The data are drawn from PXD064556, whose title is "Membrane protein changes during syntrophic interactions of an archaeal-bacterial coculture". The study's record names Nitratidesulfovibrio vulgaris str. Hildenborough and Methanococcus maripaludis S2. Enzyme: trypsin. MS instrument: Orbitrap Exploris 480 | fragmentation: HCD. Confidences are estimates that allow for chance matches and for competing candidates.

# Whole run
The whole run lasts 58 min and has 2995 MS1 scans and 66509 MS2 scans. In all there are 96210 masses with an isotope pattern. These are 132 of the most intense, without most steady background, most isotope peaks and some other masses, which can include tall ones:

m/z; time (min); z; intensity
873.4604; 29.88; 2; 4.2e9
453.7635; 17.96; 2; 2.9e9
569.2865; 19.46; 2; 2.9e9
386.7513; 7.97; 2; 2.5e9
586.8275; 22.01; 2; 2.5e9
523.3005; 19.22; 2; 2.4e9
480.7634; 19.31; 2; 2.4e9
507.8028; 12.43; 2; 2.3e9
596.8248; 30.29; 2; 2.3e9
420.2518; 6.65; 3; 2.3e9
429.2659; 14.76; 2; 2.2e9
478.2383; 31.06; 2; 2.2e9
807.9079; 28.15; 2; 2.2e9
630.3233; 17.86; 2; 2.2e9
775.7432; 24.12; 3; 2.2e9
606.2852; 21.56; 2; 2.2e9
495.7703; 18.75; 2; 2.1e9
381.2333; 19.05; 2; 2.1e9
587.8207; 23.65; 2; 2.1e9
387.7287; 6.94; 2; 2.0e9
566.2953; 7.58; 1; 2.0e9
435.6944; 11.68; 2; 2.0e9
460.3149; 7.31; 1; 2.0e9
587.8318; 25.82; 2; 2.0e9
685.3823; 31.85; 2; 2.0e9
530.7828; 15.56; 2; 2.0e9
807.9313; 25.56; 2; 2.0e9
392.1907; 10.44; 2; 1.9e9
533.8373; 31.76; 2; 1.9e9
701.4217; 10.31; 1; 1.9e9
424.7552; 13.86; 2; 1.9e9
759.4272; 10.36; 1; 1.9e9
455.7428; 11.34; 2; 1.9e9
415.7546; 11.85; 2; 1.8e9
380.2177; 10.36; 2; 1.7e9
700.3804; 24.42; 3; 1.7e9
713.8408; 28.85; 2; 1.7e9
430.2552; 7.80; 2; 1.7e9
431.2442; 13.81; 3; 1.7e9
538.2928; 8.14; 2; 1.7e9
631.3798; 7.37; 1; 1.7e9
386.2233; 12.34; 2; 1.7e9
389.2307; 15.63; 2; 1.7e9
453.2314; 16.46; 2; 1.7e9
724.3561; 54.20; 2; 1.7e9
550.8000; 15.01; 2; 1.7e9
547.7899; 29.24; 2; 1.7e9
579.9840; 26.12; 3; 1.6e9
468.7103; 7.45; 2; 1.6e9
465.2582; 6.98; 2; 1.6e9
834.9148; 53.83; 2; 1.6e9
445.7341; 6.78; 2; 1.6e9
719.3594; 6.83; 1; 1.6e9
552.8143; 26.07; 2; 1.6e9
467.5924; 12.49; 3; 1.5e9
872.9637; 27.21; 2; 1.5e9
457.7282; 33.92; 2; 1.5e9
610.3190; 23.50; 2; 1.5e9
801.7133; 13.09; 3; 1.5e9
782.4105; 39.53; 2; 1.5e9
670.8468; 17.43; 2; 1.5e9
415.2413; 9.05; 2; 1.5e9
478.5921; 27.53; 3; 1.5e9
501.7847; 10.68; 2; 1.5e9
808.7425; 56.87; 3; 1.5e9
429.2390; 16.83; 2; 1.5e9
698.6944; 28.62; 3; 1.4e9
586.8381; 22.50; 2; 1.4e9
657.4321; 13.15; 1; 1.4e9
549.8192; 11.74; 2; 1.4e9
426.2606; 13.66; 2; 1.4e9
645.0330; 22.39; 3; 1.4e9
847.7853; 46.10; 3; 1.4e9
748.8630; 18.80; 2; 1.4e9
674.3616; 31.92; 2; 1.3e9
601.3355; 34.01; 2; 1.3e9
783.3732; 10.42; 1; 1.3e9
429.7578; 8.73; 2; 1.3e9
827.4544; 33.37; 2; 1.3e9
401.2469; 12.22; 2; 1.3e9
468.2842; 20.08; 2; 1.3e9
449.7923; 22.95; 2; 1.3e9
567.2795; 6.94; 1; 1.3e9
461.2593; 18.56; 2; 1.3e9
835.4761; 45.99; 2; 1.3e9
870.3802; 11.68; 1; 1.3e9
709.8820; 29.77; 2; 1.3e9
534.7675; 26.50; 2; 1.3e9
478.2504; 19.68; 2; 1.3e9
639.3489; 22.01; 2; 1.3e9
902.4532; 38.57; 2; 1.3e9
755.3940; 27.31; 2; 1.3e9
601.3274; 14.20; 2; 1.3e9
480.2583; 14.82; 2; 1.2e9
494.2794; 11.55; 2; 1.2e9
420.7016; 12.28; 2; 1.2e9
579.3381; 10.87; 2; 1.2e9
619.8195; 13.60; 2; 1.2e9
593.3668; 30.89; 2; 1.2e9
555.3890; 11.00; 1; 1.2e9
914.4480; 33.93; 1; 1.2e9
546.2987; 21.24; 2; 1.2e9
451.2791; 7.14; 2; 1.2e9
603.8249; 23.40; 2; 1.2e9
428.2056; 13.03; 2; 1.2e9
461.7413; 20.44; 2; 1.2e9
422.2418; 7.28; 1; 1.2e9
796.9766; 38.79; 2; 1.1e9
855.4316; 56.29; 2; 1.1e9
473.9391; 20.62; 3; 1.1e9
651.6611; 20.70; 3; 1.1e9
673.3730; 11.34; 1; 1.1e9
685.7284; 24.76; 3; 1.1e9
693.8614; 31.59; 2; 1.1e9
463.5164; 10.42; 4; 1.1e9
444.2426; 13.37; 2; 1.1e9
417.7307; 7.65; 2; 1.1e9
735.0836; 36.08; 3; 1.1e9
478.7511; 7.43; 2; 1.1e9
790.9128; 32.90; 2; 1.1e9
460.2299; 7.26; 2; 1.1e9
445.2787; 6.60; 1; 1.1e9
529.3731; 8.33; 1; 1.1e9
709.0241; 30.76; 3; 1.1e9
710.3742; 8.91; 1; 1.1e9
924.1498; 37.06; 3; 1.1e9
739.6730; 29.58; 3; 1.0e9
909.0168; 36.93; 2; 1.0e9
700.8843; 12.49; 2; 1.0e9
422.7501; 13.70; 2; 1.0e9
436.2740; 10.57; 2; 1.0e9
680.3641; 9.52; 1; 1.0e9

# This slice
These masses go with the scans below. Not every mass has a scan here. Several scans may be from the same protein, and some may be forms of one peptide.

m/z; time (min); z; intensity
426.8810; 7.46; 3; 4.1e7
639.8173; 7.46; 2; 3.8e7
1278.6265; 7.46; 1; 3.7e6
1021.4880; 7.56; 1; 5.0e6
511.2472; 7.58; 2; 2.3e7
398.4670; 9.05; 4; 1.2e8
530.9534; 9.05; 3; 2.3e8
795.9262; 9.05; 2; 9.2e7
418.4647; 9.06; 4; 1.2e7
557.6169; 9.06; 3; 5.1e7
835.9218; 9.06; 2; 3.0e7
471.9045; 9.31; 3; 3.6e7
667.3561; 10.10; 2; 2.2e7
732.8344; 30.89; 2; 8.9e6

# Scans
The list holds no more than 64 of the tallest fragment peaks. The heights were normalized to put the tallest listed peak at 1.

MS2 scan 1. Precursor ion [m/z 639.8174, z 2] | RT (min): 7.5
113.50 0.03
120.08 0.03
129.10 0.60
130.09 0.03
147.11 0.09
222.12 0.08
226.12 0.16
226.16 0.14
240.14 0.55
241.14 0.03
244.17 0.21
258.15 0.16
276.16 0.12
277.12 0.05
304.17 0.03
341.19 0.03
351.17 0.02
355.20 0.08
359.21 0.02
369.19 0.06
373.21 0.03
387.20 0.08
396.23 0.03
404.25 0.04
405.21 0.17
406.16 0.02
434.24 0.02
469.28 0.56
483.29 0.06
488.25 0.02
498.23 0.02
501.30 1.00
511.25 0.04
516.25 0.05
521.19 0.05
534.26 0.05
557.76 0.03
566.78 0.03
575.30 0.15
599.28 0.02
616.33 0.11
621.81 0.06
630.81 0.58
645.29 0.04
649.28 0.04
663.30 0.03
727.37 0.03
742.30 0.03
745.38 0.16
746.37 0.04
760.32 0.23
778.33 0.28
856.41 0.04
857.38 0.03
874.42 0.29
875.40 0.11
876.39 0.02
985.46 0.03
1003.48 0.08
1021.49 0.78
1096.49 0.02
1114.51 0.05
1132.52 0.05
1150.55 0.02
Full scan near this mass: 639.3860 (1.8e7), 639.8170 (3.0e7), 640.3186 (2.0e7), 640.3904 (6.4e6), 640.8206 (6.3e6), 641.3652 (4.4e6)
Fragment assignments:
147.11 y_1
276.16 y_2
404.25 y_3
501.30 y_4
616.33 y_5
745.38 y_6
874.42 y_7
1021.49 y_8
511.25 y_8^2
575.30 y_9^2
258.15 b_2
405.21 b_3
534.26 b_4
663.30 b_5
778.33 b_6
1003.48 b_8
1132.52 b_9
129.10 y_1-18
130.09 y_1-17
483.29 y_4-18
727.37 y_6-18
856.41 y_7-18
566.78 y_9-17^2
240.14 b_2-18
387.20 b_3-18
516.25 b_4-18
645.29 b_5-18
760.32 b_6-18
985.46 b_8-18
1114.51 b_9-18
557.76 b_9-18^2
630.81 prec-18^2
226.16 internal PK
277.12 internal FE
341.19 internal DPK
355.20 internal PKE
406.16 internal FEE
521.19 internal FEED
120.08 imm(F)
Proposed peptide: EKFEEDPKEK (99%)
From: Methyl-coenzyme M reductase subunit alpha (mcrA, Q6LWZ5, Methanococcus maripaludis)

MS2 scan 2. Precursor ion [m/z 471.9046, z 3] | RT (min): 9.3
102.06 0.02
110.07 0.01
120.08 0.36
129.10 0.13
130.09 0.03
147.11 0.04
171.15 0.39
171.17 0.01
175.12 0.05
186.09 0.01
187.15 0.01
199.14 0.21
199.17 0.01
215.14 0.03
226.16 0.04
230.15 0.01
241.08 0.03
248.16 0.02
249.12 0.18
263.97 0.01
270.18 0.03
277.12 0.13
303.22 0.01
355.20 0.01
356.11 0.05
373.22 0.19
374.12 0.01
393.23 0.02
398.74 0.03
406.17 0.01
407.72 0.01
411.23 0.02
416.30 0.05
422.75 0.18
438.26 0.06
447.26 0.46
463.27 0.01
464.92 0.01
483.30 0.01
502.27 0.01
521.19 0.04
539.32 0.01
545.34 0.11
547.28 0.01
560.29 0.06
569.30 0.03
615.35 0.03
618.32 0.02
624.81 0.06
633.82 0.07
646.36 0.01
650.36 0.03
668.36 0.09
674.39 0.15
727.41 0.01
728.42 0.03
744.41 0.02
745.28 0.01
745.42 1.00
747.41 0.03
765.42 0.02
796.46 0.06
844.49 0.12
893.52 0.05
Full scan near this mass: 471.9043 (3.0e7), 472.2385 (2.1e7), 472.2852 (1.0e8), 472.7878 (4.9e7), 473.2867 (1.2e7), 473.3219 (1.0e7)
Fragment assignments:
147.11 y_1
248.16 y_2
411.23 y_3
539.32 y_4
668.36 y_5
796.46 y_6
398.74 y_6^2
893.52 y_7
447.26 y_7^2
569.30 y_9^2
633.82 y_10^2
277.12 b_2
406.17 b_3
521.19 b_4
129.10 y_1-18
130.09 y_1-17
230.15 y_2-18
650.36 y_5-18
438.26 y_7-18^2
560.29 y_9-18^2
624.81 y_10-18^2
249.12 a_2
355.20 internal PKE
356.11 internal EED-18
374.12 internal EED
646.36 internal PKEKY
747.41 internal PKEKYT
102.06 imm(E)
120.08 imm(F)
Proposed peptide: FEEDPKEKYTK (99%)
From: Methyl-coenzyme M reductase subunit alpha (mcrA, Q6LWZ5, Methanococcus maripaludis)
Apparently also in the isolation window: VVAEEIKR, 2+, precursor 472.29. Ions: y_1 175.12, b_2 199.14, b_3 270.18, y_2 303.22, y_3 416.30, y_4 545.34, y_5 674.39, y_6 745.42, y_7 844.49

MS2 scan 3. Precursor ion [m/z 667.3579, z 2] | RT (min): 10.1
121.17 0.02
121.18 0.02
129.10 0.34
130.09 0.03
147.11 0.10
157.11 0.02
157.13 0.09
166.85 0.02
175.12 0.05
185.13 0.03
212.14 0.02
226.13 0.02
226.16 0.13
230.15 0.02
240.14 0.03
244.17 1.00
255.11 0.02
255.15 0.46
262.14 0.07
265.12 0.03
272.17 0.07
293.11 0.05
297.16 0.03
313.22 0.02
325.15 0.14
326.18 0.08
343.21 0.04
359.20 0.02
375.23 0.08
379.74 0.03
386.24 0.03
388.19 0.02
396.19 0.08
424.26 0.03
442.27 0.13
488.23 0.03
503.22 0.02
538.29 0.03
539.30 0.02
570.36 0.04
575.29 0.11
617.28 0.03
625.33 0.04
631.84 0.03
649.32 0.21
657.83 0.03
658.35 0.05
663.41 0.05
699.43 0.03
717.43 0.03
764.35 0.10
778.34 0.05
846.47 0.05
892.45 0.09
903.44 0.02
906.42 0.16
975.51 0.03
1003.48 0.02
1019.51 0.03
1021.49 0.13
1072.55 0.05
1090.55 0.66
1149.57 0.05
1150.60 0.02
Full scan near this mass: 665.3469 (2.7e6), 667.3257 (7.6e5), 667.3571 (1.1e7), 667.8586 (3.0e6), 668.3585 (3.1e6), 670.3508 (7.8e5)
Fragment assignments:
147.11 y_1
244.17 y_2
359.20 y_3
488.23 y_4
617.28 y_5
764.35 y_6
892.45 y_7
1021.49 y_8
1149.57 y_9
575.29 y_9^2
631.84 y_10^2
185.13 b_2
313.22 b_3
442.27 b_4
570.36 b_5
717.43 b_6
846.47 b_7
975.51 b_8
1090.55 b_9
129.10 y_1-18
130.09 y_1-17
226.16 y_2-18
1003.48 y_8-18
424.26 b_4-18
699.43 b_6-18
157.13 a_2
658.35 prec-18^2
386.24 internal KEK
Proposed peptide: ALKEKFEEDPK (99%)
From: Methyl-coenzyme M reductase subunit alpha (mcrA, Q6LWZ5, Methanococcus maripaludis)

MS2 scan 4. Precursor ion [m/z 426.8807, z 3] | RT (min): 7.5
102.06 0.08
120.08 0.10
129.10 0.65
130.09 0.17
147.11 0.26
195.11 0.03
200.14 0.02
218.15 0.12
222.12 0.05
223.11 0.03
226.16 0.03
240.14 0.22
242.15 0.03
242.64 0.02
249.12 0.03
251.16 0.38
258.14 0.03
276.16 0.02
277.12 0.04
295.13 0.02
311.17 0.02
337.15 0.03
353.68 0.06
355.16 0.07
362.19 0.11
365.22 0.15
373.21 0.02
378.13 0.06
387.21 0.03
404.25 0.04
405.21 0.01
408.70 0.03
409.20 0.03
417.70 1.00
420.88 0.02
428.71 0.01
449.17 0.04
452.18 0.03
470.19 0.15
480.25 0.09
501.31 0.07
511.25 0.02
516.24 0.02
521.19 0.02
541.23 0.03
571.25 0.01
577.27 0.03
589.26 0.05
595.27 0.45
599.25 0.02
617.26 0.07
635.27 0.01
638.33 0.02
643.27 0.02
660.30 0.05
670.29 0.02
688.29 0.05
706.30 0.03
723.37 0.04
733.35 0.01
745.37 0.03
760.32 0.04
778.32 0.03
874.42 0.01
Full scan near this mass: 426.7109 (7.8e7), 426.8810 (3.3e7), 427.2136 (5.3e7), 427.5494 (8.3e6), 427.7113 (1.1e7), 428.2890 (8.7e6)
The same neutral mass as scan 1, in a different charge state and at about the same time. Recurring here: scan 1's b_6, y_1, y_2, y_3, y_4, y_6, y_7 and y_8^2.
Fragment assignments:
147.11 y_1
276.16 y_2
404.25 y_3
501.31 y_4
251.16 y_4^2
745.37 y_6
874.42 y_7
511.25 y_8^2
258.14 b_2
405.21 b_3
778.32 b_6
129.10 y_1-18
130.09 y_1-17
242.15 y_4-18^2
242.64 y_4-17^2
428.71 y_7-18^2
240.14 b_2-18
387.21 b_3-18
516.24 b_4-18
760.32 b_6-18
102.06 a_1
420.88 prec-18^3
521.19 internal FEED
120.08 imm(F)
Proposed peptide: EKFEEDPKEK (99%)
From: Methyl-coenzyme M reductase subunit alpha (mcrA, Q6LWZ5, Methanococcus maripaludis)

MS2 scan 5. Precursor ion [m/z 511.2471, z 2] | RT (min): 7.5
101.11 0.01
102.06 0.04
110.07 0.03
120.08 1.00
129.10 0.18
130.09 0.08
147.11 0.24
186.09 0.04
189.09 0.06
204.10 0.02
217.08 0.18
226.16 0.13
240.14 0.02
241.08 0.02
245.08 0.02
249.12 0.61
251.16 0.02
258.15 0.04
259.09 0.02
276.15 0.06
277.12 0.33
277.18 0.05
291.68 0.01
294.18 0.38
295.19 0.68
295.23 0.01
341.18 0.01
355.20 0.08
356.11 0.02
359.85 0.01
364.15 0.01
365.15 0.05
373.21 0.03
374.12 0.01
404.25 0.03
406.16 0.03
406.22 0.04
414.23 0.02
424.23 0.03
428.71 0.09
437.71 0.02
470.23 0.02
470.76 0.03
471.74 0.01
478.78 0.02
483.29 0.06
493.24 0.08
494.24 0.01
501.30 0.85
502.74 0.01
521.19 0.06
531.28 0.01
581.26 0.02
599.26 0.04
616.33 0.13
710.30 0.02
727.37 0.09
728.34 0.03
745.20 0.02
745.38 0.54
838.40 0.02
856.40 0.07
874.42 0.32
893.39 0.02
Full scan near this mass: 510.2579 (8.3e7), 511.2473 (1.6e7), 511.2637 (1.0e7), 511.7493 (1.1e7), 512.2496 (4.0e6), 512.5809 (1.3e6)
Against scan 1, this peptide measures about 257.14 Da lighter. The peaks in common include that scan's y_1, y_2, y_3, y_4, y_5, y_6 and y_7. Moved by the same mass: scan 1's b_4 to 277.12 (b_2 here), b_5 to 406.16 (b_3 here), b_6 to 521.19 (b_4 here).
Fragment assignments:
147.11 y_1
276.15 y_2
404.25 y_3
501.30 y_4
251.16 y_4^2
616.33 y_5
745.38 y_6
874.42 y_7
437.71 y_7^2
277.12 b_2
406.16 b_3
521.19 b_4
129.10 y_1-18
130.09 y_1-17
258.15 y_2-18
483.29 y_4-18
727.37 y_6-18
728.34 y_6-17
856.40 y_7-18
428.71 y_7-18^2
249.12 a_2
217.08 internal ED-28
226.16 internal PK
241.08 internal EE-18
245.08 internal ED
259.09 internal EE
341.18 internal DPK
355.20 internal PKE
356.11 internal EED-18
374.12 internal EED
470.23 internal EDPK
101.11 imm(K)
102.06 imm(E)
120.08 imm(F)
Proposed peptide: FEEDPKEK (99%)
From: Methyl-coenzyme M reductase subunit alpha (mcrA, Q6LWZ5, Methanococcus maripaludis)

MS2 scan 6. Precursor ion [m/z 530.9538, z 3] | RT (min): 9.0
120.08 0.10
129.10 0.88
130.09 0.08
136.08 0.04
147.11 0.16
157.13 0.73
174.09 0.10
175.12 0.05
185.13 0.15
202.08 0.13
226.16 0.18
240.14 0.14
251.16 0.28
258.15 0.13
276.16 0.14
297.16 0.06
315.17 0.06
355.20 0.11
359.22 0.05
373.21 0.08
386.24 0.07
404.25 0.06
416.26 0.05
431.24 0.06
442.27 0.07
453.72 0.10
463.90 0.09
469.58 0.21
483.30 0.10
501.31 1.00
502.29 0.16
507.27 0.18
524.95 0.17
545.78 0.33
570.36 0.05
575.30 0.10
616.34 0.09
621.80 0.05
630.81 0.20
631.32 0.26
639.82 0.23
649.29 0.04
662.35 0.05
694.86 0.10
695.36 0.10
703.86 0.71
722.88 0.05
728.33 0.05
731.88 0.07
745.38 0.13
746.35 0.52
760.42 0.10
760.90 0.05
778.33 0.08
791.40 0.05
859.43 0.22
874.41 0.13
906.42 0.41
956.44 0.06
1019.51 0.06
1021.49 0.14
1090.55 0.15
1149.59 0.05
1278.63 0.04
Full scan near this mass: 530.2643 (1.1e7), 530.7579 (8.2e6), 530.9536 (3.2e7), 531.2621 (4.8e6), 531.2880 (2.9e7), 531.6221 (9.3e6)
Against scan 3, this peptide measures about 257.14 Da heavier. The peaks in common include scan 3's b_2, b_4, b_5, b_9 and y_1. Shifted by that mass: that scan's y_2 to 501.31 (y_4 here), y_3 to 616.34 (y_5 here), y_4 to 745.38 (y_6 here), y_5 to 874.41 (y_7 here), y_6 to 1021.49 (y_8 here).
Fragment assignments:
147.11 y_1
276.16 y_2
404.25 y_3
501.31 y_4
251.16 y_4^2
616.34 y_5
745.38 y_6
874.41 y_7
1021.49 y_8
1149.59 y_9
575.30 y_9^2
1278.63 y_10
639.82 y_10^2
703.86 y_11^2
469.58 y_11^3
507.27 y_12^3
185.13 b_2
442.27 b_4
570.36 b_5
359.22 b_6^2
1090.55 b_9
545.78 b_9^2
722.88 b_12^2
129.10 y_1-18
130.09 y_1-17
258.15 y_2-18
386.24 y_3-18
483.30 y_4-18
630.81 y_10-18^2
694.86 y_11-18^2
695.36 y_11-17^2
157.13 a_2
524.95 prec-18^3
226.16 internal PK
355.20 internal PKE
120.08 imm(F)
631.32 y_10-18^2 iso1
Proposed peptide: ALKEKFEEDPKEK (99%)
From: Methyl-coenzyme M reductase subunit alpha (mcrA, Q6LWZ5, Methanococcus maripaludis)

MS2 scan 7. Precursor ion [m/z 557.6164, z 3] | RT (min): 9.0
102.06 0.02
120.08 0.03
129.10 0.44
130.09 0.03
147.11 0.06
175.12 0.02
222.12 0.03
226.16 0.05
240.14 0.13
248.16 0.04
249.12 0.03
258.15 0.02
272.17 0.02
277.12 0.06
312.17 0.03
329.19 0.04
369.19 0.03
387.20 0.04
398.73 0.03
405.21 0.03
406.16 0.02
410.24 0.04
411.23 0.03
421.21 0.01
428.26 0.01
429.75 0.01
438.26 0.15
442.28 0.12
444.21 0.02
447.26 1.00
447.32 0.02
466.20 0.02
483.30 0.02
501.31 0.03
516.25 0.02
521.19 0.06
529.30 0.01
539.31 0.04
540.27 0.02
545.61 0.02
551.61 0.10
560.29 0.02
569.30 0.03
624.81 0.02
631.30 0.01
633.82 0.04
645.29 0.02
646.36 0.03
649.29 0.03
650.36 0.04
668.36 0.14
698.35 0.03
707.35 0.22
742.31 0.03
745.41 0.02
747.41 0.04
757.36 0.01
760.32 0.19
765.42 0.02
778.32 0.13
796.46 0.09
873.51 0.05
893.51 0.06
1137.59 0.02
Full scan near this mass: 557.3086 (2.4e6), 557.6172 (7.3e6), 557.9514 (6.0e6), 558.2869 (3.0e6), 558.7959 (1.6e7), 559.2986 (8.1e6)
Against scan 2, the neutral mass is about 257.14 Da heavier. Recurring here: that scan's y_3, y_5, y_6, y_6^2, y_7, y_7^2, y_9^2 and y_10^2. Moved by the same mass: scan 2's b_4 to 778.32 (b_6 here).
Fragment assignments:
147.11 y_1
248.16 y_2
411.23 y_3
668.36 y_5
796.46 y_6
398.73 y_6^2
893.51 y_7
447.26 y_7^2
1137.59 y_9
569.30 y_9^2
633.82 y_10^2
707.35 y_11^2
258.15 b_2
405.21 b_3
778.32 b_6
129.10 y_1-18
130.09 y_1-17
438.26 y_7-18^2
560.29 y_9-18^2
624.81 y_10-18^2
698.35 y_11-18^2
240.14 b_2-18
387.20 b_3-18
516.25 b_4-18
645.29 b_5-18
760.32 b_6-18
102.06 a_1
551.61 prec-18^3
226.16 internal PK
249.12 internal FE-28
277.12 internal FE
406.16 internal FEE
483.30 internal PKEK
521.19 internal FEED
646.36 internal PKEKY
747.41 internal PKEKYT
120.08 imm(F)
Proposed peptide: EKFEEDPKEKYTK (99%)
From: Methyl-coenzyme M reductase subunit alpha (mcrA, Q6LWZ5, Methanococcus maripaludis)

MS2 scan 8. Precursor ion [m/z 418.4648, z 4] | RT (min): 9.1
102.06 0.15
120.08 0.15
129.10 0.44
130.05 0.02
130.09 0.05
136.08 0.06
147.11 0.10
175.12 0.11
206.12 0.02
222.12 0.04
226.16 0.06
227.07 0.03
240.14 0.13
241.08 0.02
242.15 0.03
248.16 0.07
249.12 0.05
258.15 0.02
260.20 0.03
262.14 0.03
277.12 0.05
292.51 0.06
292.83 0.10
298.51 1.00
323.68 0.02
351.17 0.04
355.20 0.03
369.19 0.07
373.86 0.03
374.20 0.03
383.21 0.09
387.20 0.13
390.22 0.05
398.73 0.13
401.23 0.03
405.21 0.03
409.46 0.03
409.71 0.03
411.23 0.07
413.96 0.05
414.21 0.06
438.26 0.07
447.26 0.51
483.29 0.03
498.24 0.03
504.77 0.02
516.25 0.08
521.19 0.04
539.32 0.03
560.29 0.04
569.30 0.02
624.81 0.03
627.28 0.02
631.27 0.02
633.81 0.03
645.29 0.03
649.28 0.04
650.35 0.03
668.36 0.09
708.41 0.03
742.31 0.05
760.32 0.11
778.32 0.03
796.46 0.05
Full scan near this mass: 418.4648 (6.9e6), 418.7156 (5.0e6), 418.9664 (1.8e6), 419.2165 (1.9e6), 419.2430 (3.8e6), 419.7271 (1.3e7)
Same neutral mass as scan 7, at another charge and at about the same time. The peaks in common include scan 7's y_2, y_3, y_5, y_6, y_6^2, y_7^2, y_9^2 and y_10^2.
Fragment assignments:
147.11 y_1
248.16 y_2
411.23 y_3
206.12 y_3^2
539.32 y_4
668.36 y_5
796.46 y_6
398.73 y_6^2
447.26 y_7^2
298.51 y_7^3
504.77 y_8^2
569.30 y_9^2
633.81 y_10^2
258.15 b_2
405.21 b_3
129.10 y_1-18
130.09 y_1-17
650.35 y_5-18
390.22 y_6-17^2
438.26 y_7-18^2
560.29 y_9-18^2
624.81 y_10-18^2
240.14 b_2-18
387.20 b_3-18
516.25 b_4-18
645.29 b_5-18
760.32 b_6-18
102.06 a_1
413.96 prec-18^4
414.21 prec-17^4
226.16 internal PK
355.20 internal PKE
483.29 internal PKEK
521.19 internal FEED
120.08 imm(F)
136.08 imm(Y)
Proposed peptide: EKFEEDPKEKYTK (99%)
From: Methyl-coenzyme M reductase subunit alpha (mcrA, Q6LWZ5, Methanococcus maripaludis)

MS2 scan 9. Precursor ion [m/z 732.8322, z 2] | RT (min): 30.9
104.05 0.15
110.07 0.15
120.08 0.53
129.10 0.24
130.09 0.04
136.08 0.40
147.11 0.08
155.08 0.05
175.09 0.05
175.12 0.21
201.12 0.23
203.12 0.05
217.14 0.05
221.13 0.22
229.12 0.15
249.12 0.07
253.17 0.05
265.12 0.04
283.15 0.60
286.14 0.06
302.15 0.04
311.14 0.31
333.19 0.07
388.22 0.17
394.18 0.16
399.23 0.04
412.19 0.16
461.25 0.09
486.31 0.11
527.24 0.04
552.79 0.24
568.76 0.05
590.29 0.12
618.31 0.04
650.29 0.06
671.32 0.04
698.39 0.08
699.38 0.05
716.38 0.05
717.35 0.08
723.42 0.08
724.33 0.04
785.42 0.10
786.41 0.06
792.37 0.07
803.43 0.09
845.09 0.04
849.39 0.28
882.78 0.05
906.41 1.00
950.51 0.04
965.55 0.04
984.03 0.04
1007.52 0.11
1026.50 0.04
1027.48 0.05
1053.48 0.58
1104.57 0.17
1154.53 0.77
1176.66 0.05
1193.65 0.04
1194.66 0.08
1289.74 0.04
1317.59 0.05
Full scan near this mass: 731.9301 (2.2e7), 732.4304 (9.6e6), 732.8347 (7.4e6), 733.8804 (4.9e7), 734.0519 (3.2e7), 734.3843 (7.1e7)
Fragment assignments:
175.12 y_1
333.19 y_3
461.25 y_4
590.29 y_5
1053.48 y_9
527.24 y_9^2
1154.53 y_10
1317.59 y_11
311.14 b_2
412.19 b_3
568.76 y_10-18^2
650.29 y_11-18^2
394.18 b_3-18
283.15 a_2
265.12 internal YT
120.08 imm(F)
136.08 imm(Y)
Proposed peptide: FYTYGGWEQSAR (99%)
From: a variant or close relative of Methyl-coenzyme M reductase subunit alpha (mcrA, Q6LWZ5, Methanococcus maripaludis)
Apparently also in the isolation window: DIGLIIHMSAGTSISPDPNKK, 3+, precursor 732.06. Ions: y_1 147.11, b_2 229.12, b_3 286.14, y_4 486.31, y_6 698.39, y_7 785.42

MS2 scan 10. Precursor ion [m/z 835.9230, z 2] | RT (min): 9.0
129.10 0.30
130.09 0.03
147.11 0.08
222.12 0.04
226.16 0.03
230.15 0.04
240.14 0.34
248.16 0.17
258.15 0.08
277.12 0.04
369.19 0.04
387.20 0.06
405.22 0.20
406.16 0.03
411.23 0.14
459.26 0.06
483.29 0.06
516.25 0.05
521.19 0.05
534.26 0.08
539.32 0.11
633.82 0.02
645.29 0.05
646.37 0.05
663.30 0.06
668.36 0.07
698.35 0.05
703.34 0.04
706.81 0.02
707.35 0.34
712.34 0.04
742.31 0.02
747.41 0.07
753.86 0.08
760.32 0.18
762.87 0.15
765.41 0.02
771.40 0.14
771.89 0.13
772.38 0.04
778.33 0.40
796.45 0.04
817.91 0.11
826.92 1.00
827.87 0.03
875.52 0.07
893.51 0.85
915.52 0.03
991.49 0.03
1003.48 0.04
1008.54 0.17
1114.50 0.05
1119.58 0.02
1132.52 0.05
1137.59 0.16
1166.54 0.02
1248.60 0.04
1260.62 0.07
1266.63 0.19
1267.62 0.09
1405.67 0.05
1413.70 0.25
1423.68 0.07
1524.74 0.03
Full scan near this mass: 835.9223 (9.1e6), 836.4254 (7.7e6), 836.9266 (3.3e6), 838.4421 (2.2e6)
The same neutral mass as scan 8, in a different charge state and at about the same time. Shared peaks include that scan's b_2, b_3, y_1, y_2, y_3, y_4, y_5 and y_10^2.
Fragment assignments:
147.11 y_1
248.16 y_2
411.23 y_3
539.32 y_4
668.36 y_5
893.51 y_7
1008.54 y_8
1137.59 y_9
1266.63 y_10
633.82 y_10^2
1413.70 y_11
707.35 y_11^2
771.40 y_12^2
258.15 b_2
405.22 b_3
534.26 b_4
663.30 b_5
778.33 b_6
1003.48 b_8
1132.52 b_9
1260.62 b_10
1423.68 b_11
712.34 b_11^2
1524.74 b_12
762.87 b_12^2
129.10 y_1-18
130.09 y_1-17
1119.58 y_9-18
698.35 y_11-18^2
240.14 b_2-18
387.20 b_3-18
516.25 b_4-18
645.29 b_5-18
760.32 b_6-18
1114.50 b_9-18
1405.67 b_11-18
703.34 b_11-18^2
753.86 b_12-18^2
230.15 a_2
826.92 prec-18^2
226.16 internal PK
277.12 internal FE
406.16 internal FEE
483.29 internal PKEK
521.19 internal FEED
747.41 internal PKEKYT
Proposed peptide: EKFEEDPKEKYTK (99%)
From: Methyl-coenzyme M reductase subunit alpha (mcrA, Q6LWZ5, Methanococcus maripaludis)

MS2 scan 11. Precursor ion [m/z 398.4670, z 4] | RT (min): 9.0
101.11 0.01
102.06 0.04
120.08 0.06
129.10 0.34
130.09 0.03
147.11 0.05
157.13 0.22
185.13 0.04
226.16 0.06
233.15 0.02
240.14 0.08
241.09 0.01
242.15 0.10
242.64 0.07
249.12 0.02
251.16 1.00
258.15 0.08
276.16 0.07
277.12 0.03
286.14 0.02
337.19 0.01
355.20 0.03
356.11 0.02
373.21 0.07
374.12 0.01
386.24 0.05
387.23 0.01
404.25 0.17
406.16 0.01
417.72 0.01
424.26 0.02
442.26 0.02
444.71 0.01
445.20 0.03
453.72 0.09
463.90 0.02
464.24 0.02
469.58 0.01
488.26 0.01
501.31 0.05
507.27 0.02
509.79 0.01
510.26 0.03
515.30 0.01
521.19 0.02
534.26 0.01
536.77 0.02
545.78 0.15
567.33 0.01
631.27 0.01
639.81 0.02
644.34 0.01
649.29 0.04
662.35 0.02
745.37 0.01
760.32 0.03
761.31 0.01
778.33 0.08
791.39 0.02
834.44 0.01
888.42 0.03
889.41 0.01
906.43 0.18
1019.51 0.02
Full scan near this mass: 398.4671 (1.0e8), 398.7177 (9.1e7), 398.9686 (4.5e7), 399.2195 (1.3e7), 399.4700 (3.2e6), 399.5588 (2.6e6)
The same neutral mass as scan 6, in a different charge state and at about the same time. The peaks in common include scan 6's y_1, y_2, y_3, y_4^2, y_6, y_10^2, y_11^3 and y_12^3.
Fragment assignments:
147.11 y_1
276.16 y_2
404.25 y_3
251.16 y_4^2
745.37 y_6
639.81 y_10^2
469.58 y_11^3
507.27 y_12^3
185.13 b_2
442.26 b_4
488.26 b_8^2
545.78 b_9^2
129.10 y_1-18
130.09 y_1-17
258.15 y_2-18
386.24 y_3-18
387.23 y_3-17
242.15 y_4-18^2
242.64 y_4-17^2
424.26 b_4-18
536.77 b_9-18^2
157.13 a_2
226.16 internal PK
249.12 internal FE-28
277.12 internal FE
337.19 internal PKE-18
355.20 internal PKE
356.11 internal EED-18
374.12 internal EED
406.16 internal FEE
521.19 internal FEED
534.26 internal EKFE
101.11 imm(K)
102.06 imm(E)
120.08 imm(F)
Proposed peptide: ALKEKFEEDPKEK (99%)
From: Methyl-coenzyme M reductase subunit alpha (mcrA, Q6LWZ5, Methanococcus maripaludis)

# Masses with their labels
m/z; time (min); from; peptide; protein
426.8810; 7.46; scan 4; EKFEEDPKEK; mcrA
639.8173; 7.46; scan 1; EKFEEDPKEK; mcrA
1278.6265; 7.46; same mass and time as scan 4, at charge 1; EKFEEDPKEK; mcrA
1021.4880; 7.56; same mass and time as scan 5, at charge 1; FEEDPKEK; mcrA
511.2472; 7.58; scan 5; FEEDPKEK; mcrA
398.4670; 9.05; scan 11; ALKEKFEEDPKEK; mcrA
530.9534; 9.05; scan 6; ALKEKFEEDPKEK; mcrA
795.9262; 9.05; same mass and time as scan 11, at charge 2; ALKEKFEEDPKEK; mcrA
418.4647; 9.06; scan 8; EKFEEDPKEKYTK; mcrA
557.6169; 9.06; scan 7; EKFEEDPKEKYTK; mcrA
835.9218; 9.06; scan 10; EKFEEDPKEKYTK; mcrA
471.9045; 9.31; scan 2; FEEDPKEKYTK; mcrA
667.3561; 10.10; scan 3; ALKEKFEEDPK; mcrA
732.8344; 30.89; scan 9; FYTYGGWEQSAR; a variant or close relative of mcrA

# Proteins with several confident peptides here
- Scans 1, 2, 3, 4, 5, 6, 7, 8, 9, 10 and 11: 7 peptides of Methyl-coenzyme M reductase subunit alpha (mcrA, Q6LWZ5, Methanococcus maripaludis) or of its close relatives.